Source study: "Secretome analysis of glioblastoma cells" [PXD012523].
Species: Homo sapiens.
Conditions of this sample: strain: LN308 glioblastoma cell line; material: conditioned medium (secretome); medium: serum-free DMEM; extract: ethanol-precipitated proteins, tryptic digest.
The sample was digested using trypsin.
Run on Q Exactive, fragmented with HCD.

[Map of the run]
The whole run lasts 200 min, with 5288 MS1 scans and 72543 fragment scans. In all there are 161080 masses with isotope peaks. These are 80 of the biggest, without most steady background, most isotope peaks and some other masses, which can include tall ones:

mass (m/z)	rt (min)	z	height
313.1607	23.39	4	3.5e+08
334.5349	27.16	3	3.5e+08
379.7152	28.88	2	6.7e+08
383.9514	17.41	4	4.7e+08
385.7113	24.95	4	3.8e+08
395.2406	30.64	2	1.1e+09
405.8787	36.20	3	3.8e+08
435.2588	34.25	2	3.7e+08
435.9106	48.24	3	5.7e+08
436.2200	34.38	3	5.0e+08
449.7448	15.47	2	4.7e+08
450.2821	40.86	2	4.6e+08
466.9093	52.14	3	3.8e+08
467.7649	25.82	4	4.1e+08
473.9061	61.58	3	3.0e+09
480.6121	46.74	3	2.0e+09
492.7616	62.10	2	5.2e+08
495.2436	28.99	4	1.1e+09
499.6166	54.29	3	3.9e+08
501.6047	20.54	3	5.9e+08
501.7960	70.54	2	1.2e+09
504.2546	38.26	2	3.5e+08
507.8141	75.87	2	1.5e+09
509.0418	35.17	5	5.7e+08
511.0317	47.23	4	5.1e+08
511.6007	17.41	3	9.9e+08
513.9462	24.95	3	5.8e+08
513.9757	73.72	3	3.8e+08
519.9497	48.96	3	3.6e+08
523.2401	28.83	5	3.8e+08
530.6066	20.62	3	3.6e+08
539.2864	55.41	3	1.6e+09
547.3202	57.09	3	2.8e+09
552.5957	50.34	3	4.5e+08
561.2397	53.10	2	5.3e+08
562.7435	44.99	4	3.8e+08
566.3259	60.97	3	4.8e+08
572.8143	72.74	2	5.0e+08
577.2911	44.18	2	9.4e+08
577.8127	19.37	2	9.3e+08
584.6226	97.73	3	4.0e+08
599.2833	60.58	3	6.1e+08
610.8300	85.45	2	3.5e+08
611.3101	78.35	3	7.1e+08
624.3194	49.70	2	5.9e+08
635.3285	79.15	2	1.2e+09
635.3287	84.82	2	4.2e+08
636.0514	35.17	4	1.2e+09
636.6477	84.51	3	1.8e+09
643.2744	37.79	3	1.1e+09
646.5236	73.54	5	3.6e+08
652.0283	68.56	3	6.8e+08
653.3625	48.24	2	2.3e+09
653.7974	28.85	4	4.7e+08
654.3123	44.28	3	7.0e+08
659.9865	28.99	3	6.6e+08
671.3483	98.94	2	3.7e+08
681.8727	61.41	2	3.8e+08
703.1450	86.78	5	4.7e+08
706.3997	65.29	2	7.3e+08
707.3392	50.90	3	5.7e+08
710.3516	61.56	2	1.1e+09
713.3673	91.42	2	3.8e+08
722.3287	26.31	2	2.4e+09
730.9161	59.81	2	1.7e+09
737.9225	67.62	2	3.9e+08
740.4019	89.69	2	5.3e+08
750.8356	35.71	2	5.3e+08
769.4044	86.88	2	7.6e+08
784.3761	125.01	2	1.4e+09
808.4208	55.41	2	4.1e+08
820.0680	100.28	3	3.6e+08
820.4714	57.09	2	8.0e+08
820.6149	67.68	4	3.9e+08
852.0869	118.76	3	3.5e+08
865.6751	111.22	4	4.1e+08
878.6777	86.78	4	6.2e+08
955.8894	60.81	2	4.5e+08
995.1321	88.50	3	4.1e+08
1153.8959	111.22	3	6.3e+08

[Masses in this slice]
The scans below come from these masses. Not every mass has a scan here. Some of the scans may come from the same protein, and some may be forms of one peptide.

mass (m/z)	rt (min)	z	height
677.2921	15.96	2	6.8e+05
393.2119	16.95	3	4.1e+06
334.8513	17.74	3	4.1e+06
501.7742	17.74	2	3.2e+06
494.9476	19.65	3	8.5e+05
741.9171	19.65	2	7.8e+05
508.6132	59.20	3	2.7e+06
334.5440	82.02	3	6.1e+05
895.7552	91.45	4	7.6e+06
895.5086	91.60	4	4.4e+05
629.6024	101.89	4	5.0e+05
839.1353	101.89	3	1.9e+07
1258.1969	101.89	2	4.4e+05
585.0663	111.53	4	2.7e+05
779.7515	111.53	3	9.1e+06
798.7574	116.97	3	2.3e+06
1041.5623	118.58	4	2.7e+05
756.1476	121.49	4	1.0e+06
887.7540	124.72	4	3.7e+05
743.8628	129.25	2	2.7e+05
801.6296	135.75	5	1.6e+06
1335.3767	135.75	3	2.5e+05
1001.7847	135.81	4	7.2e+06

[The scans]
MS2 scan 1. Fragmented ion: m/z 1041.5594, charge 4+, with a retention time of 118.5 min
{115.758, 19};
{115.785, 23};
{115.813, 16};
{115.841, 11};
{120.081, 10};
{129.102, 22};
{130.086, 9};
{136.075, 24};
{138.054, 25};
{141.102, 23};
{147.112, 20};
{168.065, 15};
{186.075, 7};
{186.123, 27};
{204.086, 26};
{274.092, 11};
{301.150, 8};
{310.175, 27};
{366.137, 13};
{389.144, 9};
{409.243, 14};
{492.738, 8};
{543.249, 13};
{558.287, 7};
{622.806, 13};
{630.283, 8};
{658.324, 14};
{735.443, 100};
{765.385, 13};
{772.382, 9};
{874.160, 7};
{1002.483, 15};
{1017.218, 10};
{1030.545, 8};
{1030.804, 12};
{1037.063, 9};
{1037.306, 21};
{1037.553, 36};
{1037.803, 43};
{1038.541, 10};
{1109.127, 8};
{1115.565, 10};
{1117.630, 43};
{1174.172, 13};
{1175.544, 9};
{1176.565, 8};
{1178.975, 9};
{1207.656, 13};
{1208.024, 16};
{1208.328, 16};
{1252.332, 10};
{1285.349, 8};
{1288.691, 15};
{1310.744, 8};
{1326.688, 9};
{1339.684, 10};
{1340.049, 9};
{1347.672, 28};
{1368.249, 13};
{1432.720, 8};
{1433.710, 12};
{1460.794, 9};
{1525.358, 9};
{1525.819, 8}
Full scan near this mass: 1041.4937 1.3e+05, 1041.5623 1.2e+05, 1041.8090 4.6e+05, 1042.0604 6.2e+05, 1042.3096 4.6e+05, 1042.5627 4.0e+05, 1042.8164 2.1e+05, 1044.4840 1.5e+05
Top hit: K(cam)DGNASGTTLLEALDC(cam)ILPPTRPTDKPLRLPLQDVYK - outside chance; or (cam)-KDGNASGTTLLEALDC(cam)ILPPTRPTDKPLRLPLQDVYK - outside chance
The peaks do not settle the modification site.
Identified fragments (first sequence):
{115.758, 19} (unassigned);
{115.785, 23} (unassigned);
{115.813, 16} (unassigned);
{115.841, 11} (unassigned);
{120.081, 10} (unassigned);
{129.102, 22} (y1-H2O);
{130.086, 9} (y1-NH3);
{136.075, 24} (imm(Y));
{138.054, 25} (unassigned);
{141.102, 23} (unassigned);
{147.112, 20} (y1);
{168.065, 15} (unassigned);
{186.075, 7} (unassigned);
{186.123, 27} (unassigned);
{204.086, 26} (unassigned);
{274.092, 11} (unassigned);
{301.150, 8} (b2);
{310.175, 27} (y2);
{366.137, 13} (unassigned);
{389.144, 9} (unassigned);
{409.243, 14} (y3);
{492.738, 8} (b10-H2O++);
{543.249, 13} (b5);
{558.287, 7} (b11++);
{622.806, 13} (b12++);
{630.283, 8} (b6);
{658.324, 14} (b13++);
{735.443, 100} (y12++);
{765.385, 13} (unassigned);
{772.382, 9} (b15++);
{874.160, 7} (y22+++);
{1002.483, 15} (b10);
{1017.218, 10} (unassigned);
{1030.545, 8} (unassigned);
{1030.804, 12} (unassigned);
{1037.063, 9} (prec-H2O++++);
{1037.306, 21} (prec-NH3++++);
{1037.553, 36} (prec-NH3++++ isotope);
{1037.803, 43} (prec-NH3++++ 2nd isotope);
{1038.541, 10} (unassigned);
{1109.127, 8} (y19-NH3++);
{1115.565, 10} (b11);
{1117.630, 43} (y19++);
{1174.172, 13} (y20++);
{1175.544, 9} (unassigned);
{1176.565, 8} (unassigned);
{1178.975, 9} (unassigned);
{1207.656, 13} (y32+++);
{1208.024, 16} (unassigned);
{1208.328, 16} (unassigned);
{1252.332, 10} (b34+++);
{1285.349, 8} (b35+++);
{1288.691, 15} (unassigned);
{1310.744, 8} (unassigned);
{1326.688, 9} (y36+++);
{1339.684, 10} (unassigned);
{1340.049, 9} (unassigned);
{1347.672, 28} (b25++);
{1368.249, 13} (y23++);
{1432.720, 8} (unassigned);
{1433.710, 12} (unassigned);
{1460.794, 9} (unassigned);
{1525.358, 9} (unassigned);
{1525.819, 8} (unassigned)

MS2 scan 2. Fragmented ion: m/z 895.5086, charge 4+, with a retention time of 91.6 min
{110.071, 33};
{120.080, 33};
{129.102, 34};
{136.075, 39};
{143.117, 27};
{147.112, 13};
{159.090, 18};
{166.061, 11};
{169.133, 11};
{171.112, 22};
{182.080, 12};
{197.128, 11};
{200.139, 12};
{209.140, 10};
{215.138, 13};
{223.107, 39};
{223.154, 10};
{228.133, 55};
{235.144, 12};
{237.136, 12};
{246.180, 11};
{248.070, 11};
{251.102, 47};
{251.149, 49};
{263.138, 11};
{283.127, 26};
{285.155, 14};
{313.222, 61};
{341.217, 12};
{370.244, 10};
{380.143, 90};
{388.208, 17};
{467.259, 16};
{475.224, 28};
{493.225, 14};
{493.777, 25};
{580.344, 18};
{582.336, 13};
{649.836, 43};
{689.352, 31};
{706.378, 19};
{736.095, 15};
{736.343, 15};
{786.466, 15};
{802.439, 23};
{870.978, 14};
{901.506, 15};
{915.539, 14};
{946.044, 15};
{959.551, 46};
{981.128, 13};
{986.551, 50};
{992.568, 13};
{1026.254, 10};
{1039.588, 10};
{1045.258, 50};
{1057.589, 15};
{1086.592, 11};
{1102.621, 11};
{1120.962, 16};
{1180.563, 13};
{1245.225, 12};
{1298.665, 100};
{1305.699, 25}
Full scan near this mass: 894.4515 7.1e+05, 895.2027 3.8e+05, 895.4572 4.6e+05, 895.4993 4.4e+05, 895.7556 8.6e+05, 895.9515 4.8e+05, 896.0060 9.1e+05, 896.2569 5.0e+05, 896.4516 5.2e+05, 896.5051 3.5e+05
Top hit: unassigned

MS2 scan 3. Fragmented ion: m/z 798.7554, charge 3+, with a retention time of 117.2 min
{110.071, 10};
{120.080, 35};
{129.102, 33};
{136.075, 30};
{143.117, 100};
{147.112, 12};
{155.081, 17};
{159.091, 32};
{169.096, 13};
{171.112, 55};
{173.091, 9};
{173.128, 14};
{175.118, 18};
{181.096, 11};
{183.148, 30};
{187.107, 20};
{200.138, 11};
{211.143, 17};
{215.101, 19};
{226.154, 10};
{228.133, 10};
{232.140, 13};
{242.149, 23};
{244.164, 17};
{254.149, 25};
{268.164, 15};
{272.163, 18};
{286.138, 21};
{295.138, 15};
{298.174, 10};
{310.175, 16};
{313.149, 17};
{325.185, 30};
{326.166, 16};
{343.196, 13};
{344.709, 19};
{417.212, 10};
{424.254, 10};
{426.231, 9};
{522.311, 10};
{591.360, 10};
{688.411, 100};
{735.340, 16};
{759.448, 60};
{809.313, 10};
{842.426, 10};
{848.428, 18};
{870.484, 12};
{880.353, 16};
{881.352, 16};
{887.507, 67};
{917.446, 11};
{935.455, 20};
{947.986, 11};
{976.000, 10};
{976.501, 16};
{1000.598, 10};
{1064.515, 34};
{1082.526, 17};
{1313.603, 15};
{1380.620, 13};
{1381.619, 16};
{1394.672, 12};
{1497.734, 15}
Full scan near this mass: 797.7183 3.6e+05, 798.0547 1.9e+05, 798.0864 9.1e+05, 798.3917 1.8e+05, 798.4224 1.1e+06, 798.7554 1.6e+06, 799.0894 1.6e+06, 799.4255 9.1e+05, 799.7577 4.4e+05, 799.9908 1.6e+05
Top hit: (cam)-ITYYHLSFPTNIQAPAVVFR - probable
Identified fragments:
{110.071, 10} (imm(H));
{120.080, 35} (imm(F));
{129.102, 33} (unassigned);
{136.075, 30} (imm(Y));
{143.117, 100} (a1);
{147.112, 12} (unassigned);
{155.081, 17} (unassigned);
{159.091, 32} (unassigned);
{169.096, 13} (int(AP));
{171.112, 55} (b1);
{173.091, 9} (unassigned);
{173.128, 14} (unassigned);
{175.118, 18} (y1);
{181.096, 11} (unassigned);
{183.148, 30} (unassigned);
{187.107, 20} (unassigned);
{200.138, 11} (int(NI-CO));
{211.143, 17} (unassigned);
{215.101, 19} (unassigned);
{226.154, 10} (unassigned);
{228.133, 10} (int(NI));
{232.140, 13} (unassigned);
{242.149, 23} (int(IQ));
{244.164, 17} (a2);
{254.149, 25} (b2-H2O);
{268.164, 15} (int(PAV));
{272.163, 18} (b2);
{286.138, 21} (unassigned);
{295.138, 15} (int(PTN-H2O));
{298.174, 10} (unassigned);
{310.175, 16} (unassigned);
{313.149, 17} (int(PTN));
{325.185, 30} (unassigned);
{326.166, 16} (unassigned);
{343.196, 13} (unassigned);
{344.709, 19} (y6++);
{417.212, 10} (b3-H2O);
{424.254, 10} (unassigned);
{426.231, 9} (int(PTNI));
{522.311, 10} (unassigned);
{591.360, 10} (y5);
{688.411, 100} (y6);
{735.340, 16} (b5);
{759.448, 60} (y7);
{809.313, 10} (unassigned);
{842.426, 10} (unassigned);
{848.428, 18} (b6);
{870.484, 12} (y8-NH3);
{880.353, 16} (unassigned);
{881.352, 16} (unassigned);
{887.507, 67} (y8);
{917.446, 11} (b7-H2O);
{935.455, 20} (b7);
{947.986, 11} (unassigned);
{976.000, 10} (unassigned);
{976.501, 16} (unassigned);
{1000.598, 10} (y9);
{1064.515, 34} (b8-H2O);
{1082.526, 17} (b8);
{1313.603, 15} (unassigned);
{1380.620, 13} (unassigned);
{1381.619, 16} (unassigned);
{1394.672, 12} (b11);
{1497.734, 15} (unassigned)

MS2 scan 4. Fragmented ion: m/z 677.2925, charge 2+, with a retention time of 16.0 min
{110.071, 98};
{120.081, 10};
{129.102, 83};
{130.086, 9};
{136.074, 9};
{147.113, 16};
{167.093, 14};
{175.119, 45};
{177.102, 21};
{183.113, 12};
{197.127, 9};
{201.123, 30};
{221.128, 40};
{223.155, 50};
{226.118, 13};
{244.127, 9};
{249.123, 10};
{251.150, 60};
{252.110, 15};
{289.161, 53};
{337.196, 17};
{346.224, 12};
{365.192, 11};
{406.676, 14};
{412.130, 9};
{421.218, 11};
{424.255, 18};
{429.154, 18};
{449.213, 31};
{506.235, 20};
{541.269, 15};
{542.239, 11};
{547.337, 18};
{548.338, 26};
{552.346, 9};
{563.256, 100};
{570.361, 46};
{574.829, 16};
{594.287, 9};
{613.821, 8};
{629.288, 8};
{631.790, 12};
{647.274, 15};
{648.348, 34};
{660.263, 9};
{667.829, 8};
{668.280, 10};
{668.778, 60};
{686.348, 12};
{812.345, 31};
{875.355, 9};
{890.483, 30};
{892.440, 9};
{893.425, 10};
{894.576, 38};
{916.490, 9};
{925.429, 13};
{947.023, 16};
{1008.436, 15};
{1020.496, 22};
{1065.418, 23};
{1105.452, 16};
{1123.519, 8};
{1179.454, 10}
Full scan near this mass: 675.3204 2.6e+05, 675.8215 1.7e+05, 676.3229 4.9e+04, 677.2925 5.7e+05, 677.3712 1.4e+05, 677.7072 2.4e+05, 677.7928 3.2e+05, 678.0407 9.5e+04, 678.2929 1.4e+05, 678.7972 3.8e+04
Top hit: C(pyrocam)ERLPC(cam)HENR - favoured
Identified fragments:
{110.071, 98} (imm(H));
{120.081, 10} (unassigned);
{129.102, 83} (unassigned);
{130.086, 9} (unassigned);
{136.074, 9} (unassigned);
{147.113, 16} (unassigned);
{167.093, 14} (unassigned);
{175.119, 45} (y1);
{177.102, 21} (unassigned);
{183.113, 12} (unassigned);
{197.127, 9} (unassigned);
{201.123, 30} (unassigned);
{221.128, 40} (unassigned);
{223.155, 50} (unassigned);
{226.118, 13} (unassigned);
{244.127, 9} (unassigned);
{249.123, 10} (unassigned);
{251.150, 60} (unassigned);
{252.110, 15} (unassigned);
{289.161, 53} (y2);
{337.196, 17} (unassigned);
{346.224, 12} (unassigned);
{365.192, 11} (unassigned);
{406.676, 14} (y6++);
{412.130, 9} (b3-NH3);
{421.218, 11} (unassigned);
{424.255, 18} (unassigned);
{429.154, 18} (b3);
{449.213, 31} (unassigned);
{506.235, 20} (unassigned);
{541.269, 15} (y8++);
{542.239, 11} (b4);
{547.337, 18} (unassigned);
{548.338, 26} (unassigned);
{552.346, 9} (unassigned);
{563.256, 100} (unassigned);
{570.361, 46} (unassigned);
{574.829, 16} (unassigned);
{594.287, 9} (unassigned);
{613.821, 8} (unassigned);
{629.288, 8} (unassigned);
{631.790, 12} (unassigned);
{647.274, 15} (unassigned);
{648.348, 34} (unassigned);
{660.263, 9} (unassigned);
{667.829, 8} (unassigned);
{668.280, 10} (prec-H2O++);
{668.778, 60} (prec-NH3++);
{686.348, 12} (unassigned);
{812.345, 31} (y6);
{875.355, 9} (unassigned);
{890.483, 30} (unassigned);
{892.440, 9} (unassigned);
{893.425, 10} (unassigned);
{894.576, 38} (unassigned);
{916.490, 9} (unassigned);
{925.429, 13} (y7);
{947.023, 16} (unassigned);
{1008.436, 15} (unassigned);
{1020.496, 22} (unassigned);
{1065.418, 23} (b8);
{1105.452, 16} (unassigned);
{1123.519, 8} (unassigned);
{1179.454, 10} (b9)

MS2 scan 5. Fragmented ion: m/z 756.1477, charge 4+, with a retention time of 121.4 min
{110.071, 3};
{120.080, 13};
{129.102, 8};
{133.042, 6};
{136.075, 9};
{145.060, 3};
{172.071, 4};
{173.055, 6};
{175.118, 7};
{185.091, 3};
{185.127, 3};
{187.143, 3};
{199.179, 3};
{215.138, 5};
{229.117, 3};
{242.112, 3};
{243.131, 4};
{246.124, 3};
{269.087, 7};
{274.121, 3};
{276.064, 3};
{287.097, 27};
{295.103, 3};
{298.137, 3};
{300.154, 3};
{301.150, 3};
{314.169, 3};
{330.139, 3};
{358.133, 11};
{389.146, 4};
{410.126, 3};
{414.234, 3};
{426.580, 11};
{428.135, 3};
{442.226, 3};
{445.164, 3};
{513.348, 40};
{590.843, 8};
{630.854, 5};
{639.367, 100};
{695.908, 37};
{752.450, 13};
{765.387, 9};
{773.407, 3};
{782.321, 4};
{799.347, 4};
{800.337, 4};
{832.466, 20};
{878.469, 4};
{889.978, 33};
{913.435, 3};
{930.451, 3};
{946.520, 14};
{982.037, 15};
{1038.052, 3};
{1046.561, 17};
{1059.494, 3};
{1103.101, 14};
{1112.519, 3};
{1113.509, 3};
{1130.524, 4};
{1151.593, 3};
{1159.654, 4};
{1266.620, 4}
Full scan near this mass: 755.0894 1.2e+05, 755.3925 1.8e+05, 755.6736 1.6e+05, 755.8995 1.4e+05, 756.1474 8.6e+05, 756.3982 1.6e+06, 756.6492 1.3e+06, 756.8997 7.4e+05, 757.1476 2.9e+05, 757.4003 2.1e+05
Top hit: DGNASGTTLLEALDC(cam)ILPPTRPTDKPLR - secure
Identified fragments:
{110.071, 3} (unassigned);
{120.080, 13} (unassigned);
{129.102, 8} (unassigned);
{133.042, 6} (imm(C(cam)));
{136.075, 9} (unassigned);
{145.060, 3} (a2);
{172.071, 4} (int(GN));
{173.055, 6} (b2);
{175.118, 7} (y1);
{185.091, 3} (unassigned);
{185.127, 3} (int(AL));
{187.143, 3} (int(TL-CO));
{199.179, 3} (unassigned);
{215.138, 5} (int(TL));
{229.117, 3} (int(LD));
{242.112, 3} (unassigned);
{243.131, 4} (int(LE));
{246.124, 3} (int(C(cam)I-CO));
{269.087, 7} (b3-H2O);
{274.121, 3} (int(C(cam)I));
{276.064, 3} (int(DC(cam)));
{287.097, 27} (b3);
{295.103, 3} (unassigned);
{298.137, 3} (unassigned);
{300.154, 3} (int(ALD));
{301.150, 3} (unassigned);
{314.169, 3} (int(LEA));
{330.139, 3} (a4);
{358.133, 11} (b4);
{389.146, 4} (int(LDC(cam)));
{410.126, 3} (unassigned);
{414.234, 3} (unassigned);
{426.580, 11} (y11+++);
{428.135, 3} (b5-NH3);
{442.226, 3} (int(PTDK));
{445.164, 3} (b5);
{513.348, 40} (y4);
{590.843, 8} (y10++);
{630.854, 5} (y11-NH3++);
{639.367, 100} (y11++);
{695.908, 37} (y12++);
{752.450, 13} (y13++);
{765.387, 9} (unassigned);
{773.407, 3} (unassigned);
{782.321, 4} (unassigned);
{799.347, 4} (b9-H2O);
{800.337, 4} (b9-NH3);
{832.466, 20} (y14++);
{878.469, 4} (unassigned);
{889.978, 33} (y15++);
{913.435, 3} (unassigned);
{930.451, 3} (b10);
{946.520, 14} (y16++);
{982.037, 15} (y17++);
{1038.052, 3} (y18-NH3++);
{1046.561, 17} (y18++);
{1059.494, 3} (b11);
{1103.101, 14} (y19++);
{1112.519, 3} (b12-H2O);
{1113.509, 3} (b12-NH3);
{1130.524, 4} (b12);
{1151.593, 3} (unassigned);
{1159.654, 4} (unassigned);
{1266.620, 4} (unassigned)

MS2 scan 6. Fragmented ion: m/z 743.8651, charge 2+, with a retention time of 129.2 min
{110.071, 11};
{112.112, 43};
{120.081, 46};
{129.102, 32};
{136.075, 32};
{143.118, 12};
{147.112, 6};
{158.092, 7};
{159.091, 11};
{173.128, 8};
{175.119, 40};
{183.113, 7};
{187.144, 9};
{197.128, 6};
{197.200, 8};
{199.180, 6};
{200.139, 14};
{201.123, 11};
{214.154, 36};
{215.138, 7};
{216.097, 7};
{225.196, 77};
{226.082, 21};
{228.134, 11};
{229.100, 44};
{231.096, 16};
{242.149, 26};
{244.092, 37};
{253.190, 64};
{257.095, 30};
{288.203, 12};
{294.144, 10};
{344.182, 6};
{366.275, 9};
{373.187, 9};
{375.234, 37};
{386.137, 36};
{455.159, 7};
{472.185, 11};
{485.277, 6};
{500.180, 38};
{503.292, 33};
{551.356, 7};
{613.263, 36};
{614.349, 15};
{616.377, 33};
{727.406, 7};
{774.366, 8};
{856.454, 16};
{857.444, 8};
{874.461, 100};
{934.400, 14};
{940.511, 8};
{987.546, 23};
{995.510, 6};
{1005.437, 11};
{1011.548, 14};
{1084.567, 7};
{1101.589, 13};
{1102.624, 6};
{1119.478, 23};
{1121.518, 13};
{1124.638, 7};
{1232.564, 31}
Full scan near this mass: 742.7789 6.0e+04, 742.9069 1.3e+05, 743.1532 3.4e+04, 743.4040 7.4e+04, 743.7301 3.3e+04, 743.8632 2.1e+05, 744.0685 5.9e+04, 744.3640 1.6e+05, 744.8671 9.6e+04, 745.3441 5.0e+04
Top hit: C(pyrocam)IENLEELQSLR - favoured
Identified fragments:
{110.071, 11} (unassigned);
{112.112, 43} (unassigned);
{120.081, 46} (unassigned);
{129.102, 32} (unassigned);
{136.075, 32} (unassigned);
{143.118, 12} (unassigned);
{147.112, 6} (unassigned);
{158.092, 7} (y1-NH3);
{159.091, 11} (unassigned);
{173.128, 8} (int(SL-CO));
{175.119, 40} (y1);
{183.113, 7} (int(SL-H2O));
{187.144, 9} (unassigned);
{197.128, 6} (unassigned);
{197.200, 8} (unassigned);
{199.180, 6} (unassigned);
{200.139, 14} (int(NL-CO));
{201.123, 11} (int(SL));
{214.154, 36} (int(LQ-CO));
{215.138, 7} (unassigned);
{216.097, 7} (int(QS));
{225.196, 77} (unassigned);
{226.082, 21} (int(EN-H2O));
{228.134, 11} (int(NL));
{229.100, 44} (a2);
{231.096, 16} (unassigned);
{242.149, 26} (int(LQ));
{244.092, 37} (int(EN));
{253.190, 64} (unassigned);
{257.095, 30} (b2);
{288.203, 12} (y2);
{294.144, 10} (unassigned);
{344.182, 6} (unassigned);
{366.275, 9} (unassigned);
{373.187, 9} (unassigned);
{375.234, 37} (y3);
{386.137, 36} (b3);
{455.159, 7} (unassigned);
{472.185, 11} (a4);
{485.277, 6} (y4-H2O);
{500.180, 38} (b4);
{503.292, 33} (y4);
{551.356, 7} (unassigned);
{613.263, 36} (b5);
{614.349, 15} (unassigned);
{616.377, 33} (y5);
{727.406, 7} (y6-H2O);
{774.366, 8} (unassigned);
{856.454, 16} (y7-H2O);
{857.444, 8} (unassigned);
{874.461, 100} (y7);
{934.400, 14} (unassigned);
{940.511, 8} (unassigned);
{987.546, 23} (y8);
{995.510, 6} (unassigned);
{1005.437, 11} (unassigned);
{1011.548, 14} (unassigned);
{1084.567, 7} (y9-NH3);
{1101.589, 13} (y9);
{1102.624, 6} (unassigned);
{1119.478, 23} (unassigned);
{1121.518, 13} (unassigned);
{1124.638, 7} (unassigned);
{1232.564, 31} (unassigned)

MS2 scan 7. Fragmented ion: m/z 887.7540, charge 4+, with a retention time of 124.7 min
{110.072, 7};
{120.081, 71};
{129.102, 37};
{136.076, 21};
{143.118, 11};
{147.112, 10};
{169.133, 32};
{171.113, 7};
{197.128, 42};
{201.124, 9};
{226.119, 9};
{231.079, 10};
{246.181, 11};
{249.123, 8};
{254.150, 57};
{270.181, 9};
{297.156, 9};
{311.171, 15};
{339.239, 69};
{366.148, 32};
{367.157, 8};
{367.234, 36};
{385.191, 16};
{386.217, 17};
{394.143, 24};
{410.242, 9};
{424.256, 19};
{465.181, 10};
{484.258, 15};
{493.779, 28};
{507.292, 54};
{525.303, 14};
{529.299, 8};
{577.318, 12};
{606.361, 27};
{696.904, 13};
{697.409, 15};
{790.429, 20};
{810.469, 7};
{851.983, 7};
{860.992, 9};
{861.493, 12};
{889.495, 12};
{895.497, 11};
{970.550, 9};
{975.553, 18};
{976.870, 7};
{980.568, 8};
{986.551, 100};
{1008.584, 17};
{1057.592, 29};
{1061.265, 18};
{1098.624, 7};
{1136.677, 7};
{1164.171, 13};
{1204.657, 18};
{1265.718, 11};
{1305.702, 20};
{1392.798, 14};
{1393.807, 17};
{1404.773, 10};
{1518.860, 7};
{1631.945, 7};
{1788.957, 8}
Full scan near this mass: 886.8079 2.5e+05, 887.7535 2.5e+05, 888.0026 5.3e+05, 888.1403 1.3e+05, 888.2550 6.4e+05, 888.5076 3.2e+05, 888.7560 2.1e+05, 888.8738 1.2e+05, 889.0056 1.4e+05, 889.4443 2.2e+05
Top hit: (+26)-IGGIGTVPVGRVETGVLKPGMVVTFAPVNVTTEVK - probable
Identified fragments:
{110.072, 7} (unassigned);
{120.081, 71} (imm(F));
{129.102, 37} (y1-H2O);
{136.076, 21} (unassigned);
{143.118, 11} (int(GI-CO));
{147.112, 10} (y1);
{169.133, 32} (a2);
{171.113, 7} (int(GI));
{197.128, 42} (b2);
{201.124, 9} (int(TV));
{226.119, 9} (unassigned);
{231.079, 10} (unassigned);
{246.181, 11} (y2);
{249.123, 8} (int(TF));
{254.150, 57} (b3);
{270.181, 9} (int(GVL));
{297.156, 9} (unassigned);
{311.171, 15} (int(PVN));
{339.239, 69} (a4);
{366.148, 32} (unassigned);
{367.157, 8} (unassigned);
{367.234, 36} (b4);
{385.191, 16} (int(PGMV));
{386.217, 17} (unassigned);
{394.143, 24} (unassigned);
{410.242, 9} (int(PVNV));
{424.256, 19} (b5);
{465.181, 10} (unassigned);
{484.258, 15} (int(PGMVV));
{493.779, 28} (y9++);
{507.292, 54} (b6-H2O);
{525.303, 14} (b6);
{529.299, 8} (y10++);
{577.318, 12} (y5);
{606.361, 27} (b7-H2O);
{696.904, 13} (unassigned);
{697.409, 15} (unassigned);
{790.429, 20} (y7);
{810.469, 7} (unassigned);
{851.983, 7} (unassigned);
{860.992, 9} (unassigned);
{861.493, 12} (unassigned);
{889.495, 12} (y8);
{895.497, 11} (unassigned);
{970.550, 9} (unassigned);
{975.553, 18} (y28+++);
{976.870, 7} (unassigned);
{980.568, 8} (unassigned);
{986.551, 100} (y9);
{1008.584, 17} (unassigned);
{1057.592, 29} (y10);
{1061.265, 18} (y31+++);
{1098.624, 7} (unassigned);
{1136.677, 7} (unassigned);
{1164.171, 13} (b24-NH3++);
{1204.657, 18} (y11);
{1265.718, 11} (unassigned);
{1305.702, 20} (y12);
{1392.798, 14} (unassigned);
{1393.807, 17} (unassigned);
{1404.773, 10} (y13);
{1518.860, 7} (b16);
{1631.945, 7} (b17);
{1788.957, 8} (y17)

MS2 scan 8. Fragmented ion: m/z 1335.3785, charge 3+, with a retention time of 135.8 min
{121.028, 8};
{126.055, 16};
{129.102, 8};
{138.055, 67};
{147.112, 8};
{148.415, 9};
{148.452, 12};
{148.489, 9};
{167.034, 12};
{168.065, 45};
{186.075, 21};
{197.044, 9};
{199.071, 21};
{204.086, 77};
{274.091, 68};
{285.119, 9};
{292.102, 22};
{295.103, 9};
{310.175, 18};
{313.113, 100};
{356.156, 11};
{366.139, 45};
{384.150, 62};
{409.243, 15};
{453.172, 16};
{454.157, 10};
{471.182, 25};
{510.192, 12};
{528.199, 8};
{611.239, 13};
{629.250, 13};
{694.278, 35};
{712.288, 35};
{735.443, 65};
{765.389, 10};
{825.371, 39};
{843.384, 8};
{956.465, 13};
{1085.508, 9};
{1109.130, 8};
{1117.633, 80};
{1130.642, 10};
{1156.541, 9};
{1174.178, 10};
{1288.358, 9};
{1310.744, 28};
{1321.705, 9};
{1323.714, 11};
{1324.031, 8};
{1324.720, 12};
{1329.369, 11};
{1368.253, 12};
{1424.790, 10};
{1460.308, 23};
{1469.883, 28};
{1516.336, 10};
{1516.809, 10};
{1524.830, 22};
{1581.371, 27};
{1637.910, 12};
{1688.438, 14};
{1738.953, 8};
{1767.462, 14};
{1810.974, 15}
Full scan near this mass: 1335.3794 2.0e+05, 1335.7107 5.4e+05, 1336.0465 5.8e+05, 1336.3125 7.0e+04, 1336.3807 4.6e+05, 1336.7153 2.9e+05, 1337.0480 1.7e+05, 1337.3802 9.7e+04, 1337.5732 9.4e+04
Top hit: (+26)-DGNASGTTLLEALDC(cam)ILPPTRPTDKPLRLPLQDVYK - probable
Identified fragments:
{121.028, 8} (unassigned);
{126.055, 16} (unassigned);
{129.102, 8} (y1-H2O);
{138.055, 67} (unassigned);
{147.112, 8} (y1);
{148.415, 9} (unassigned);
{148.452, 12} (unassigned);
{148.489, 9} (unassigned);
{167.034, 12} (unassigned);
{168.065, 45} (unassigned);
{186.075, 21} (unassigned);
{197.044, 9} (unassigned);
{199.071, 21} (b2);
{204.086, 77} (unassigned);
{274.091, 68} (unassigned);
{285.119, 9} (a3);
{292.102, 22} (unassigned);
{295.103, 9} (b3-H2O);
{310.175, 18} (y2);
{313.113, 100} (b3);
{356.156, 11} (a4);
{366.139, 45} (b4-H2O);
{384.150, 62} (b4);
{409.243, 15} (y3);
{453.172, 16} (b5-H2O);
{454.157, 10} (b5-NH3);
{471.182, 25} (b5);
{510.192, 12} (b6-H2O);
{528.199, 8} (b6);
{611.239, 13} (b7-H2O);
{629.250, 13} (b7);
{694.278, 35} (unassigned);
{712.288, 35} (b8-H2O);
{735.443, 65} (y12++);
{765.389, 10} (unassigned);
{825.371, 39} (b9-H2O);
{843.384, 8} (b9);
{956.465, 13} (b10);
{1085.508, 9} (b11);
{1109.130, 8} (y19-NH3++);
{1117.633, 80} (y19++);
{1130.642, 10} (unassigned);
{1156.541, 9} (b12);
{1174.178, 10} (y20++);
{1288.358, 9} (y35+++);
{1310.744, 28} (y22++);
{1321.705, 9} (unassigned);
{1323.714, 11} (unassigned);
{1324.031, 8} (unassigned);
{1324.720, 12} (unassigned);
{1329.369, 11} (prec-H2O+++);
{1368.253, 12} (y23++);
{1424.790, 10} (y24++);
{1460.308, 23} (y25++);
{1469.883, 28} (y12);
{1516.336, 10} (unassigned);
{1516.809, 10} (unassigned);
{1524.830, 22} (y26++);
{1581.371, 27} (y27++);
{1637.910, 12} (y28++);
{1688.438, 14} (y29++);
{1738.953, 8} (y30++);
{1767.462, 14} (y31++);
{1810.974, 15} (y32++)

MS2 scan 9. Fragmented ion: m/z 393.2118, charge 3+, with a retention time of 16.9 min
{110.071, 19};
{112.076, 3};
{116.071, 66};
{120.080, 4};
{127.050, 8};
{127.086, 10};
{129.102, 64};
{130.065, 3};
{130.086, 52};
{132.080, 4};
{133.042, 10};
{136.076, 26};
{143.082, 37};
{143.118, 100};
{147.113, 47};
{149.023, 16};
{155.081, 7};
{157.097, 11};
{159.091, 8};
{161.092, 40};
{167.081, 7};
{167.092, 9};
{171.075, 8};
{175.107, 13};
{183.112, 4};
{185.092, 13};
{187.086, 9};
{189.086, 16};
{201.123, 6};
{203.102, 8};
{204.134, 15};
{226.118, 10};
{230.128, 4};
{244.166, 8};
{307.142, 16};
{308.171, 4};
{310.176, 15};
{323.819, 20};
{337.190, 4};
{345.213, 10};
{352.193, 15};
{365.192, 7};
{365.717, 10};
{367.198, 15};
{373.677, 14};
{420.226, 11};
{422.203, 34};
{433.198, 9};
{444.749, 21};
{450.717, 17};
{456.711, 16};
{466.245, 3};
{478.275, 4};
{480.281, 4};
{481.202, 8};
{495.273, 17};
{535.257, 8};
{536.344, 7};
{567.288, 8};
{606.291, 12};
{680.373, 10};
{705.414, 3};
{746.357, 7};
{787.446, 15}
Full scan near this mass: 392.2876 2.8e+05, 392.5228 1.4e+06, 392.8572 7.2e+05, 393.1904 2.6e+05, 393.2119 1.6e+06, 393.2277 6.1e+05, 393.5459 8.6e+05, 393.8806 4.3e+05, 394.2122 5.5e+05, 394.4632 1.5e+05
Top hit: STTTGH(cam)LIYK - favoured
Identified fragments:
{110.071, 19} (imm(H));
{112.076, 3} (unassigned);
{116.071, 66} (unassigned);
{120.080, 4} (unassigned);
{127.050, 8} (unassigned);
{127.086, 10} (unassigned);
{129.102, 64} (y1-H2O);
{130.065, 3} (unassigned);
{130.086, 52} (y1-NH3);
{132.080, 4} (unassigned);
{133.042, 10} (unassigned);
{136.076, 26} (imm(Y));
{143.082, 37} (unassigned);
{143.118, 100} (unassigned);
{147.113, 47} (y1);
{149.023, 16} (unassigned);
{155.081, 7} (unassigned);
{157.097, 11} (unassigned);
{159.091, 8} (unassigned);
{161.092, 40} (a2);
{167.081, 7} (unassigned);
{167.092, 9} (unassigned);
{171.075, 8} (b2-H2O);
{175.107, 13} (unassigned);
{183.112, 4} (unassigned);
{185.092, 13} (unassigned);
{187.086, 9} (unassigned);
{189.086, 16} (b2);
{201.123, 6} (unassigned);
{203.102, 8} (unassigned);
{204.134, 15} (unassigned);
{226.118, 10} (unassigned);
{230.128, 4} (unassigned);
{244.166, 8} (unassigned);
{307.142, 16} (unassigned);
{308.171, 4} (unassigned);
{310.176, 15} (y2);
{323.819, 20} (unassigned);
{337.190, 4} (unassigned);
{345.213, 10} (unassigned);
{352.193, 15} (unassigned);
{365.192, 7} (int(GH(cam)L));
{365.717, 10} (y5++);
{367.198, 15} (unassigned);
{373.677, 14} (unassigned);
{420.226, 11} (unassigned);
{422.203, 34} (unassigned);
{433.198, 9} (unassigned);
{444.749, 21} (y7++);
{450.717, 17} (unassigned);
{456.711, 16} (unassigned);
{466.245, 3} (unassigned);
{478.275, 4} (int(GH(cam)LI));
{480.281, 4} (unassigned);
{481.202, 8} (unassigned);
{495.273, 17} (y8++);
{535.257, 8} (unassigned);
{536.344, 7} (y4);
{567.288, 8} (unassigned);
{606.291, 12} (unassigned);
{680.373, 10} (unassigned);
{705.414, 3} (unassigned);
{746.357, 7} (unassigned);
{787.446, 15} (y6)

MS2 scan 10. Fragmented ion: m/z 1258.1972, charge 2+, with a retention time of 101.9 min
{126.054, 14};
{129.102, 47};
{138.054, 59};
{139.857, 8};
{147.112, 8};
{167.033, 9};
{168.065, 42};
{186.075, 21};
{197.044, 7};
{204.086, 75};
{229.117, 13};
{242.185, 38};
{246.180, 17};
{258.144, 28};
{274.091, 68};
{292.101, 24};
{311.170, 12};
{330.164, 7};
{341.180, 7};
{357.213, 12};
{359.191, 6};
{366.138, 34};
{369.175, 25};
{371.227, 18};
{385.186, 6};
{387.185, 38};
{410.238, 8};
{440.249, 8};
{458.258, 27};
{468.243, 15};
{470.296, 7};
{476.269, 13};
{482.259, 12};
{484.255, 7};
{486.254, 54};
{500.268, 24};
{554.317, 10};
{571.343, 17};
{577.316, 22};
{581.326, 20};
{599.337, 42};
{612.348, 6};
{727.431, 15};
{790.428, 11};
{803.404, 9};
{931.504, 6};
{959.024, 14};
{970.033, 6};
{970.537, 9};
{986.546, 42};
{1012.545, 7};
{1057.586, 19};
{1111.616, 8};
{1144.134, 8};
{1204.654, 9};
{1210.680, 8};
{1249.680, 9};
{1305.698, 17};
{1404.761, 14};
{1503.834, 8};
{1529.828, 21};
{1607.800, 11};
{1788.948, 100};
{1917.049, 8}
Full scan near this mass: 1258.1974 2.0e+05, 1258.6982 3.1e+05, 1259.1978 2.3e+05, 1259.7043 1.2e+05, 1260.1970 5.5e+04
Against scan 7, the neutral mass is about 1032.61 Da lighter. Shared peaks include that scan's y5, y7, y9, y10, y11, y12, y13 and y17. Shifted by that mass: that scan's b16 to 486.25 (b5 here), b17 to 599.34 (b6 here).
Top hit: VETGVLKPGMVVTFAPVNVTTEVK - secure
Identified fragments:
{126.054, 14} (unassigned);
{129.102, 47} (y1-H2O);
{138.054, 59} (unassigned);
{139.857, 8} (unassigned);
{147.112, 8} (y1);
{167.033, 9} (unassigned);
{168.065, 42} (unassigned);
{186.075, 21} (unassigned);
{197.044, 7} (unassigned);
{204.086, 75} (unassigned);
{229.117, 13} (b2);
{242.185, 38} (int(LK));
{246.180, 17} (y2);
{258.144, 28} (int(TGV));
{274.091, 68} (unassigned);
{292.101, 24} (unassigned);
{311.170, 12} (int(PVN));
{330.164, 7} (b3);
{341.180, 7} (unassigned);
{357.213, 12} (y3-H2O);
{359.191, 6} (a4);
{366.138, 34} (unassigned);
{369.175, 25} (b4-H2O);
{371.227, 18} (int(TGVL));
{385.186, 6} (int(PGMV));
{387.185, 38} (b4);
{410.238, 8} (int(PVNV));
{440.249, 8} (unassigned);
{458.258, 27} (y4-H2O);
{468.243, 15} (b5-H2O);
{470.296, 7} (unassigned);
{476.269, 13} (y4);
{482.259, 12} (unassigned);
{484.255, 7} (int(PGMVV));
{486.254, 54} (b5);
{500.268, 24} (unassigned);
{554.317, 10} (unassigned);
{571.343, 17} (a6);
{577.316, 22} (y5);
{581.326, 20} (b6-H2O);
{599.337, 42} (b6);
{612.348, 6} (unassigned);
{727.431, 15} (b7);
{790.428, 11} (y7);
{803.404, 9} (unassigned);
{931.504, 6} (unassigned);
{959.024, 14} (y18++);
{970.033, 6} (b19++);
{970.537, 9} (b19++ isotope);
{986.546, 42} (y9);
{1012.545, 7} (b10);
{1057.586, 19} (y10);
{1111.616, 8} (b11);
{1144.134, 8} (y22++);
{1204.654, 9} (y11);
{1210.680, 8} (b12);
{1249.680, 9} (prec-NH3++);
{1305.698, 17} (y12);
{1404.761, 14} (y13);
{1503.834, 8} (y14);
{1529.828, 21} (b15);
{1607.800, 11} (unassigned);
{1788.948, 100} (y17);
{1917.049, 8} (y18)

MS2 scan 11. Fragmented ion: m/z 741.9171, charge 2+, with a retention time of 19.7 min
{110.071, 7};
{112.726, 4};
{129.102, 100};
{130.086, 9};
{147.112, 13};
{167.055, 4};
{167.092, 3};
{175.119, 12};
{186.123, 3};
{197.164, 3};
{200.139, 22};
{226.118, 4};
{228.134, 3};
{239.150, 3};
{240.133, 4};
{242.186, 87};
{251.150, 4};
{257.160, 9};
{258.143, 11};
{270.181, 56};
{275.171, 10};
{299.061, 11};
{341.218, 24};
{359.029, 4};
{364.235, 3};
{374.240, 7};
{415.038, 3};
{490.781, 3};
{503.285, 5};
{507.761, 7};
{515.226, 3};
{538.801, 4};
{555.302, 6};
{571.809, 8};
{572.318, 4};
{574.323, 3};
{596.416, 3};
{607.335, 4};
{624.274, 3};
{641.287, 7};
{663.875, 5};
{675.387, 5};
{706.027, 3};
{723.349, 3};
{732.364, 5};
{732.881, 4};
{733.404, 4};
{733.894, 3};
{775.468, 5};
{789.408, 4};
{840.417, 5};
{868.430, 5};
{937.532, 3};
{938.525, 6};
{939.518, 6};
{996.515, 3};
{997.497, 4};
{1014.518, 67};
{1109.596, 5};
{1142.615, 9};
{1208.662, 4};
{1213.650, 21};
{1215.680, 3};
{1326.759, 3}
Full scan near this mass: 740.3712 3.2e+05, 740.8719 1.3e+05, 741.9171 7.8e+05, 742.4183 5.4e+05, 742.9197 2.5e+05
Top hit: (cam)-VLAKPQNTAEVQK - probable
Identified fragments:
{110.071, 7} (unassigned);
{112.726, 4} (unassigned);
{129.102, 100} (a1);
{130.086, 9} (y1-NH3);
{147.112, 13} (y1);
{167.055, 4} (unassigned);
{167.092, 3} (unassigned);
{175.119, 12} (unassigned);
{186.123, 3} (unassigned);
{197.164, 3} (unassigned);
{200.139, 22} (int(AK));
{226.118, 4} (int(PQ));
{228.134, 3} (int(VQ));
{239.150, 3} (unassigned);
{240.133, 4} (unassigned);
{242.186, 87} (a2);
{251.150, 4} (unassigned);
{257.160, 9} (y2-H2O);
{258.143, 11} (y2-NH3);
{270.181, 56} (b2);
{275.171, 10} (y2);
{299.061, 11} (unassigned);
{341.218, 24} (b3);
{359.029, 4} (unassigned);
{364.235, 3} (unassigned);
{374.240, 7} (y3);
{415.038, 3} (unassigned);
{490.781, 3} (b9++);
{503.285, 5} (y4);
{507.761, 7} (y9++);
{515.226, 3} (unassigned);
{538.801, 4} (unassigned);
{555.302, 6} (b10++);
{571.809, 8} (y10++);
{572.318, 4} (unassigned);
{574.323, 3} (y5);
{596.416, 3} (unassigned);
{607.335, 4} (y11++);
{624.274, 3} (unassigned);
{641.287, 7} (int(PQNTAE));
{663.875, 5} (y12++);
{675.387, 5} (unassigned);
{706.027, 3} (unassigned);
{723.349, 3} (unassigned);
{732.364, 5} (unassigned);
{732.881, 4} (unassigned);
{733.404, 4} (prec-NH3++);
{733.894, 3} (unassigned);
{775.468, 5} (unassigned);
{789.408, 4} (y7);
{840.417, 5} (unassigned);
{868.430, 5} (unassigned);
{937.532, 3} (unassigned);
{938.525, 6} (unassigned);
{939.518, 6} (unassigned);
{996.515, 3} (y9-H2O);
{997.497, 4} (y9-NH3);
{1014.518, 67} (y9);
{1109.596, 5} (b10);
{1142.615, 9} (y10);
{1208.662, 4} (b11);
{1213.650, 21} (y11);
{1215.680, 3} (unassigned);
{1326.759, 3} (unassigned)

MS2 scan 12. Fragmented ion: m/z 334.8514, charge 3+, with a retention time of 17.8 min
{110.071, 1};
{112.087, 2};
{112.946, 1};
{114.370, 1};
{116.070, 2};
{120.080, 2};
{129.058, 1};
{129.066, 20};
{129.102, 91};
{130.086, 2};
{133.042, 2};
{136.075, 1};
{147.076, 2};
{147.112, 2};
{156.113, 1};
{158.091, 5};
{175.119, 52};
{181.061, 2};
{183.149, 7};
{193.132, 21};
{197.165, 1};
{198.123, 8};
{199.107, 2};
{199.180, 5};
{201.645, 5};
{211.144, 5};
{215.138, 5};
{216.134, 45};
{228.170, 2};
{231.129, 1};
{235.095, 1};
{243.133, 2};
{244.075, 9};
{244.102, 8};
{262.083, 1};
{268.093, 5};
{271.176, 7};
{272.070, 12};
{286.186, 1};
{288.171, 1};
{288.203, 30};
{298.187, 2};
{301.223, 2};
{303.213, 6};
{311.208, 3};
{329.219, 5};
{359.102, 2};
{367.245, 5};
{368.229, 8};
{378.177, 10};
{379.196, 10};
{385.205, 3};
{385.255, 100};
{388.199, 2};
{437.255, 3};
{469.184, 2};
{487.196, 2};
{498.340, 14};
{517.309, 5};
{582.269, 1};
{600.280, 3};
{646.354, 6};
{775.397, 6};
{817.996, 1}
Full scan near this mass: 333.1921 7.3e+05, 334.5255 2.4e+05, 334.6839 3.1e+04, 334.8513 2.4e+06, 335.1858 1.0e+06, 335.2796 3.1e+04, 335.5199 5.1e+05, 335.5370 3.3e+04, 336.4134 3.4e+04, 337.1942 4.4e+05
Top hit: EC(cam)SKLPLR - secure
Identified fragments:
{110.071, 1} (unassigned);
{112.087, 2} (imm(R-NH3));
{112.946, 1} (unassigned);
{114.370, 1} (unassigned);
{116.070, 2} (unassigned);
{120.080, 2} (unassigned);
{129.058, 1} (unassigned);
{129.066, 20} (unassigned);
{129.102, 91} (unassigned);
{130.086, 2} (unassigned);
{133.042, 2} (imm(C(cam)));
{136.075, 1} (unassigned);
{147.076, 2} (unassigned);
{147.112, 2} (unassigned);
{156.113, 1} (unassigned);
{158.091, 5} (y1-NH3);
{175.119, 52} (y1);
{181.061, 2} (unassigned);
{183.149, 7} (int(LP-CO));
{193.132, 21} (y3++);
{197.165, 1} (unassigned);
{198.123, 8} (int(SK-H2O));
{199.107, 2} (unassigned);
{199.180, 5} (unassigned);
{201.645, 5} (unassigned);
{211.144, 5} (int(LP));
{215.138, 5} (unassigned);
{216.134, 45} (int(SK));
{228.170, 2} (unassigned);
{231.129, 1} (unassigned);
{235.095, 1} (unassigned);
{243.133, 2} (unassigned);
{244.075, 9} (unassigned);
{244.102, 8} (b4-H2O++);
{262.083, 1} (a2);
{268.093, 5} (unassigned);
{271.176, 7} (y2-NH3);
{272.070, 12} (b2-H2O);
{286.186, 1} (unassigned);
{288.171, 1} (unassigned);
{288.203, 30} (y2);
{298.187, 2} (unassigned);
{301.223, 2} (unassigned);
{303.213, 6} (unassigned);
{311.208, 3} (int(SKL-H2O));
{329.219, 5} (int(SKL));
{359.102, 2} (b3-H2O);
{367.245, 5} (y3-H2O);
{368.229, 8} (y3-NH3);
{378.177, 10} (unassigned);
{379.196, 10} (unassigned);
{385.205, 3} (unassigned);
{385.255, 100} (y3);
{388.199, 2} (unassigned);
{437.255, 3} (y7++);
{469.184, 2} (unassigned);
{487.196, 2} (b4-H2O);
{498.340, 14} (y4);
{517.309, 5} (unassigned);
{582.269, 1} (unassigned);
{600.280, 3} (b5-H2O);
{646.354, 6} (unassigned);
{775.397, 6} (unassigned);
{817.996, 1} (unassigned)

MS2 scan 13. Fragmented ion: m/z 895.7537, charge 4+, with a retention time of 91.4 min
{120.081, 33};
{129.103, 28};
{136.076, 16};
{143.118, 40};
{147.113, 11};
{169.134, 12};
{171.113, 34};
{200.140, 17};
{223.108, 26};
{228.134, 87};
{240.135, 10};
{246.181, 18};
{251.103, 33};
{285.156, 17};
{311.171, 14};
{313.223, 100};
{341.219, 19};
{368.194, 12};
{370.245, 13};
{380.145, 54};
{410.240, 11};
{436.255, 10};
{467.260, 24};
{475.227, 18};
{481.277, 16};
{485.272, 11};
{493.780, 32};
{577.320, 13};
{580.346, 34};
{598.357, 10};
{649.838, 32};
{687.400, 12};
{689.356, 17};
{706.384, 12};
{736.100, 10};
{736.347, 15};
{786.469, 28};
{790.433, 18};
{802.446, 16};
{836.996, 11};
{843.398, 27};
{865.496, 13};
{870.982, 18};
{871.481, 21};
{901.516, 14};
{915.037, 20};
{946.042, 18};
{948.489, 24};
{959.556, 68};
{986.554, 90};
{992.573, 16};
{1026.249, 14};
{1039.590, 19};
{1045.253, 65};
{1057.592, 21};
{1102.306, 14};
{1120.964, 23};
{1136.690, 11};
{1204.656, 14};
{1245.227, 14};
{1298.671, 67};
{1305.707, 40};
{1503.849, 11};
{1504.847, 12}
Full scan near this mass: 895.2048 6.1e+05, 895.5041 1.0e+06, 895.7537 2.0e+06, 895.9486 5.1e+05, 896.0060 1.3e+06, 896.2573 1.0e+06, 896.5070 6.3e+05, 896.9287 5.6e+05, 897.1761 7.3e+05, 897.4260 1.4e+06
Top hit: IGGIGTVPVGRVETGVLK(ac)P(ox)GMVVTFAPVNVTTEVK - outside chance; or IGGIGTVPVGRVETGVLK(ac)PGM(ox)VVTFAPVNVTTEVK - outside chance
The peaks do not settle the modification site.
Identified fragments (first sequence):
{120.081, 33} (imm(F));
{129.103, 28} (y1-H2O);
{136.076, 16} (unassigned);
{143.118, 40} (a2);
{147.113, 11} (y1);
{169.134, 12} (unassigned);
{171.113, 34} (b2);
{200.140, 17} (a3);
{223.108, 26} (unassigned);
{228.134, 87} (b3);
{240.135, 10} (unassigned);
{246.181, 18} (y2);
{251.103, 33} (unassigned);
{285.156, 17} (int(GGIG));
{311.171, 14} (int(PVN));
{313.223, 100} (a4);
{341.219, 19} (b4);
{368.194, 12} (unassigned);
{370.245, 13} (unassigned);
{380.145, 54} (unassigned);
{410.240, 11} (int(PVNV));
{436.255, 10} (unassigned);
{467.260, 24} (unassigned);
{475.227, 18} (unassigned);
{481.277, 16} (b6-H2O);
{485.272, 11} (y9-NH3++);
{493.780, 32} (y9++);
{577.320, 13} (y5);
{580.346, 34} (b7-H2O);
{598.357, 10} (b7);
{649.838, 32} (unassigned);
{687.400, 12} (unassigned);
{689.356, 17} (unassigned);
{706.384, 12} (unassigned);
{736.100, 10} (unassigned);
{736.347, 15} (unassigned);
{786.469, 28} (unassigned);
{790.433, 18} (y7);
{802.446, 16} (unassigned);
{836.996, 11} (unassigned);
{843.398, 27} (unassigned);
{865.496, 13} (unassigned);
{870.982, 18} (unassigned);
{871.481, 21} (unassigned);
{901.516, 14} (unassigned);
{915.037, 20} (unassigned);
{946.042, 18} (unassigned);
{948.489, 24} (unassigned);
{959.556, 68} (unassigned);
{986.554, 90} (y9);
{992.573, 16} (unassigned);
{1026.249, 14} (unassigned);
{1039.590, 19} (unassigned);
{1045.253, 65} (unassigned);
{1057.592, 21} (y10);
{1102.306, 14} (unassigned);
{1120.964, 23} (unassigned);
{1136.690, 11} (unassigned);
{1204.656, 14} (y11);
{1245.227, 14} (unassigned);
{1298.671, 67} (unassigned);
{1305.707, 40} (y12);
{1503.849, 11} (y14);
{1504.847, 12} (y14 isotope)

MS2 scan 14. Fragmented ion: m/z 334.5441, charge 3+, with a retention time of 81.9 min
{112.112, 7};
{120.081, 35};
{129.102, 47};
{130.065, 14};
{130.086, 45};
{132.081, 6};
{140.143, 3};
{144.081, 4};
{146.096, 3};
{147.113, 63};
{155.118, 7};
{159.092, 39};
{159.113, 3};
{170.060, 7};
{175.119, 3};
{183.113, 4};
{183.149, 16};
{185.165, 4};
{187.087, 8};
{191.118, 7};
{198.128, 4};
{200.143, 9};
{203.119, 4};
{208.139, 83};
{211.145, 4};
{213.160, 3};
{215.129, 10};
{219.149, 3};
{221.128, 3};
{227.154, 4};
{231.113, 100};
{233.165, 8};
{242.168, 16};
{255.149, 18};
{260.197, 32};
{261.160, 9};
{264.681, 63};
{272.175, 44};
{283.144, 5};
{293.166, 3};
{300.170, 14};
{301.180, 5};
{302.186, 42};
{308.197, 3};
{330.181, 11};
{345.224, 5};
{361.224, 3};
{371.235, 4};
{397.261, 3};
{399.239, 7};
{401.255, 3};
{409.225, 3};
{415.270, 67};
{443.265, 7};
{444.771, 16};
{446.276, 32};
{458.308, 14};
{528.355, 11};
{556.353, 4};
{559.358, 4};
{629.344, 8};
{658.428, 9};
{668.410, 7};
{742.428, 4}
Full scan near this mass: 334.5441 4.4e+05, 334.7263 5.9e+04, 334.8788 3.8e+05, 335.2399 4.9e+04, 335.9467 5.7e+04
Top hit: unknown

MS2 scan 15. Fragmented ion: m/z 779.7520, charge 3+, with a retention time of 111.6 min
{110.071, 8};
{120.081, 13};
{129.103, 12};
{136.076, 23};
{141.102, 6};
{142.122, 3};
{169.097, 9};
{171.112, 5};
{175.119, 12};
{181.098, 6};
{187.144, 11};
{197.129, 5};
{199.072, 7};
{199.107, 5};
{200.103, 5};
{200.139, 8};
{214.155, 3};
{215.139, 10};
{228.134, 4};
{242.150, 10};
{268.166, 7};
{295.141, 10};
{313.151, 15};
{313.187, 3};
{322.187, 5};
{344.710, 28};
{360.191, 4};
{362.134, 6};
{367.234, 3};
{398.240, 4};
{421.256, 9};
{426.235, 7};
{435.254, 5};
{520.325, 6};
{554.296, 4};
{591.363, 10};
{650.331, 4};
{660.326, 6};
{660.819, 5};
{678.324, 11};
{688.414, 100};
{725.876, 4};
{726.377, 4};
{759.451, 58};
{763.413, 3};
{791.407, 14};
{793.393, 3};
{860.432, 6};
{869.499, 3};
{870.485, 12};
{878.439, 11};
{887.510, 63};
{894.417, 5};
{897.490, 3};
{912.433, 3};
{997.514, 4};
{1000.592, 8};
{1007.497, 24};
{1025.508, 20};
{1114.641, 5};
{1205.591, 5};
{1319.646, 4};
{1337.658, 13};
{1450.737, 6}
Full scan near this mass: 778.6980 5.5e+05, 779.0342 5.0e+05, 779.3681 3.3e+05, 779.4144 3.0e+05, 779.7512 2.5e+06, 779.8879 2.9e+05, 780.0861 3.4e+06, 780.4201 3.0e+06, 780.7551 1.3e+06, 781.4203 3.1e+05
Relative to scan 3, this peptide measures about 57.01 Da lighter. Shared peaks include scan 3's y1, y5, y6, y6++, y7, y8 and y9. Shifted by that mass: scan 3's b5 to 678.32, b6 to 791.41, b7 to 878.44, b8 to 1025.51, b11 to 1337.66.
Top hit: ITYYHLSFPTNIQAPAVVFR - secure
Identified fragments:
{110.071, 8} (imm(H));
{120.081, 13} (imm(F));
{129.103, 12} (unassigned);
{136.076, 23} (imm(Y));
{141.102, 6} (int(AP-CO));
{142.122, 3} (unassigned);
{169.097, 9} (int(AP));
{171.112, 5} (int(AV));
{175.119, 12} (y1);
{181.098, 6} (int(PT-H2O));
{187.144, 11} (a2);
{197.129, 5} (b2-H2O);
{199.072, 7} (unassigned);
{199.107, 5} (int(PT));
{200.103, 5} (int(QA));
{200.139, 8} (int(NI-CO));
{214.155, 3} (int(IQ-CO));
{215.139, 10} (b2);
{228.134, 4} (int(NI));
{242.150, 10} (int(IQ));
{268.166, 7} (int(PAV));
{295.141, 10} (int(PTN-H2O));
{313.151, 15} (int(PTN));
{313.187, 3} (int(IQA));
{322.187, 5} (y2);
{344.710, 28} (y6++);
{360.191, 4} (b3-H2O);
{362.134, 6} (unassigned);
{367.234, 3} (int(PAVV));
{398.240, 4} (unassigned);
{421.256, 9} (y3);
{426.235, 7} (int(PTNI));
{435.254, 5} (unassigned);
{520.325, 6} (y4);
{554.296, 4} (int(PTNIQ));
{591.363, 10} (y5);
{650.331, 4} (a5);
{660.326, 6} (unassigned);
{660.819, 5} (b11-NH3++);
{678.324, 11} (b5);
{688.414, 100} (y6);
{725.876, 4} (b12++);
{726.377, 4} (b12++ isotope);
{759.451, 58} (y7);
{763.413, 3} (a6);
{791.407, 14} (b6);
{793.393, 3} (unassigned);
{860.432, 6} (b7-H2O);
{869.499, 3} (unassigned);
{870.485, 12} (y8-NH3);
{878.439, 11} (b7);
{887.510, 63} (y8);
{894.417, 5} (unassigned);
{897.490, 3} (unassigned);
{912.433, 3} (unassigned);
{997.514, 4} (a8);
{1000.592, 8} (y9);
{1007.497, 24} (b8-H2O);
{1025.508, 20} (b8);
{1114.641, 5} (y10);
{1205.591, 5} (b10-H2O);
{1319.646, 4} (b11-H2O);
{1337.658, 13} (b11);
{1450.737, 6} (b12)

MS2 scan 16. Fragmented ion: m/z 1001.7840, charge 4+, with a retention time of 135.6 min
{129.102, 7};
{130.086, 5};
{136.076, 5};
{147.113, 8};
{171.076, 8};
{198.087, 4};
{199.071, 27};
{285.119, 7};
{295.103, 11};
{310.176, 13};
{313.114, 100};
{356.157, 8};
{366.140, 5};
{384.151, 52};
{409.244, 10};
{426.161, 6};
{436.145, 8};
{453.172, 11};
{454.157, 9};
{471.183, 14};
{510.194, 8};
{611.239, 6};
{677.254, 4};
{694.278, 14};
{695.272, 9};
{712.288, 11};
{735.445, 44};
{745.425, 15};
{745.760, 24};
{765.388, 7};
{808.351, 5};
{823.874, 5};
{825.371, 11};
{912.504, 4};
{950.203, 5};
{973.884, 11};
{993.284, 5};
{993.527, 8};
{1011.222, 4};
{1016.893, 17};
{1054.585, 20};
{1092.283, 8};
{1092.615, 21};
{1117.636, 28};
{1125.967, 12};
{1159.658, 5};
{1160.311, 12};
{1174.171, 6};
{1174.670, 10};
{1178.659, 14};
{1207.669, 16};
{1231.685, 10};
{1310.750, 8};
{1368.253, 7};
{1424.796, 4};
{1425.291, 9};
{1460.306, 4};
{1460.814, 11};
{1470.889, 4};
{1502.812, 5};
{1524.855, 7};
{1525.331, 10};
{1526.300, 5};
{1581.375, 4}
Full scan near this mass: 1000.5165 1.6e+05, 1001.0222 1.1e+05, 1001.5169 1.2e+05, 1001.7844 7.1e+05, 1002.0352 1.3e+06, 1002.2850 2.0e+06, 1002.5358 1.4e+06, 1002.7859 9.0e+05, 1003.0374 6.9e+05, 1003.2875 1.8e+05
The same neutral mass as scan 8, in a different charge state and at about the same time. Recurring here: that scan's y19++, y20++, y22++, y23++, y24++, y25++, y26++ and y27++.
Top hit: (+26)-DGNASGTTLLEALDC(cam)ILPPTRPTDKPLRLPLQDVYK - probable
Identified fragments:
{129.102, 7} (y1-H2O);
{130.086, 5} (y1-NH3);
{136.076, 5} (imm(Y));
{147.113, 8} (y1);
{171.076, 8} (a2);
{198.087, 4} (unassigned);
{199.071, 27} (b2);
{285.119, 7} (a3);
{295.103, 11} (b3-H2O);
{310.176, 13} (y2);
{313.114, 100} (b3);
{356.157, 8} (a4);
{366.140, 5} (b4-H2O);
{384.151, 52} (b4);
{409.244, 10} (y3);
{426.161, 6} (unassigned);
{436.145, 8} (unassigned);
{453.172, 11} (b5-H2O);
{454.157, 9} (b5-NH3);
{471.183, 14} (b5);
{510.194, 8} (b6-H2O);
{611.239, 6} (b7-H2O);
{677.254, 4} (unassigned);
{694.278, 14} (unassigned);
{695.272, 9} (unassigned);
{712.288, 11} (b8-H2O);
{735.445, 44} (y12++);
{745.425, 15} (y19+++);
{745.760, 24} (y19+++ isotope);
{765.388, 7} (unassigned);
{808.351, 5} (unassigned);
{823.874, 5} (unassigned);
{825.371, 11} (b9-H2O);
{912.504, 4} (y23+++);
{950.203, 5} (y24+++);
{973.884, 11} (y25+++);
{993.284, 5} (unassigned);
{993.527, 8} (unassigned);
{1011.222, 4} (unassigned);
{1016.893, 17} (y26+++);
{1054.585, 20} (y27+++);
{1092.283, 8} (y28+++);
{1092.615, 21} (y28+++ isotope);
{1117.636, 28} (y19++);
{1125.967, 12} (y29+++);
{1159.658, 5} (y30+++);
{1160.311, 12} (unassigned);
{1174.171, 6} (y20++);
{1174.670, 10} (y20++ isotope);
{1178.659, 14} (y31+++);
{1207.669, 16} (y32+++);
{1231.685, 10} (unassigned);
{1310.750, 8} (y22++);
{1368.253, 7} (y23++);
{1424.796, 4} (y24++);
{1425.291, 9} (y24++ isotope);
{1460.306, 4} (y25++);
{1460.814, 11} (y25++ isotope);
{1470.889, 4} (unassigned);
{1502.812, 5} (unassigned);
{1524.855, 7} (y26++);
{1525.331, 10} (unassigned);
{1526.300, 5} (unassigned);
{1581.375, 4} (y27++)

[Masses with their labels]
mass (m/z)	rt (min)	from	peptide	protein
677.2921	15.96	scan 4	C(pyrocam)ERLPC(cam)HENR (uncertain)	FBLN1, if the peptide is right
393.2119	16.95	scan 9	STTTGH(cam)LIYK (uncertain)	EEF1A1 (or a close relative), if the peptide is right
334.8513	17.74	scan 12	EC(cam)SKLPLR	FBLN1
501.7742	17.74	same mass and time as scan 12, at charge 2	EC(cam)SKLPLR	FBLN1
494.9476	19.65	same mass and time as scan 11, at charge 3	(cam)-VLAKPQNTAEVQK	PVR
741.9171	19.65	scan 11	(cam)-VLAKPQNTAEVQK	PVR
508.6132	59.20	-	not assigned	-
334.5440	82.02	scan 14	not assigned	-
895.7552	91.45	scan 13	IGGIGTVPVGRVETGVLK(ac)P(ox)GMVVTFAPVNVTTEVK (only a guess)	EEF1A1 (or a close relative), if the peptide is right
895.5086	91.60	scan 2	not assigned	-
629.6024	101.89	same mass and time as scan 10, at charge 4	VETGVLKPGMVVTFAPVNVTTEVK	EEF1A1 (or a close relative)
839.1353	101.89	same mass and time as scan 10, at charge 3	VETGVLKPGMVVTFAPVNVTTEVK	EEF1A1 (or a close relative)
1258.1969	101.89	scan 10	VETGVLKPGMVVTFAPVNVTTEVK	EEF1A1 (or a close relative)
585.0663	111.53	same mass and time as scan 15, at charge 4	ITYYHLSFPTNIQAPAVVFR	FBLN1
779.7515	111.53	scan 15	ITYYHLSFPTNIQAPAVVFR	FBLN1
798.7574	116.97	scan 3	(cam)-ITYYHLSFPTNIQAPAVVFR	FBLN1
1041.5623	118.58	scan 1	K(cam)DGNASGTTLLEALDC(cam)ILPPTRPTDKPLRLPLQDVYK (only a guess)	EEF1A1 (or a close relative), if the peptide is right
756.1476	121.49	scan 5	DGNASGTTLLEALDC(cam)ILPPTRPTDKPLR	EEF1A1 (or a close relative)
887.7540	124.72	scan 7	(+26)-IGGIGTVPVGRVETGVLKPGMVVTFAPVNVTTEVK	EEF1A1 (or a close relative)
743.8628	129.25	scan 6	C(pyrocam)IENLEELQSLR (uncertain)	PPP1R7, if the peptide is right
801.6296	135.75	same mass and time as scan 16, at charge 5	(+26)-DGNASGTTLLEALDC(cam)ILPPTRPTDKPLRLPLQDVYK	EEF1A1 (or a close relative)
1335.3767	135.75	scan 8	(+26)-DGNASGTTLLEALDC(cam)ILPPTRPTDKPLRLPLQDVYK	EEF1A1 (or a close relative)
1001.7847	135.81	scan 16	(+26)-DGNASGTTLLEALDC(cam)ILPPTRPTDKPLRLPLQDVYK	EEF1A1 (or a close relative)

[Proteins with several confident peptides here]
- Scans 3, 12 and 15: 2 peptides of Isoform C of Fibulin-1 (FBLN1, P23142-4). These scans cover residues 578-605 of its 683 residues. Scan 4 may belong here too.
- Scans 5, 7, 8, 10 and 16: 4 peptides of Elongation factor 1-alpha 1 (EEF1A1, P68104). These scans cover residues 220-290 of its 462 residues. Each could also come from a close relative. Scans 1, 9 and 13 may belong here too.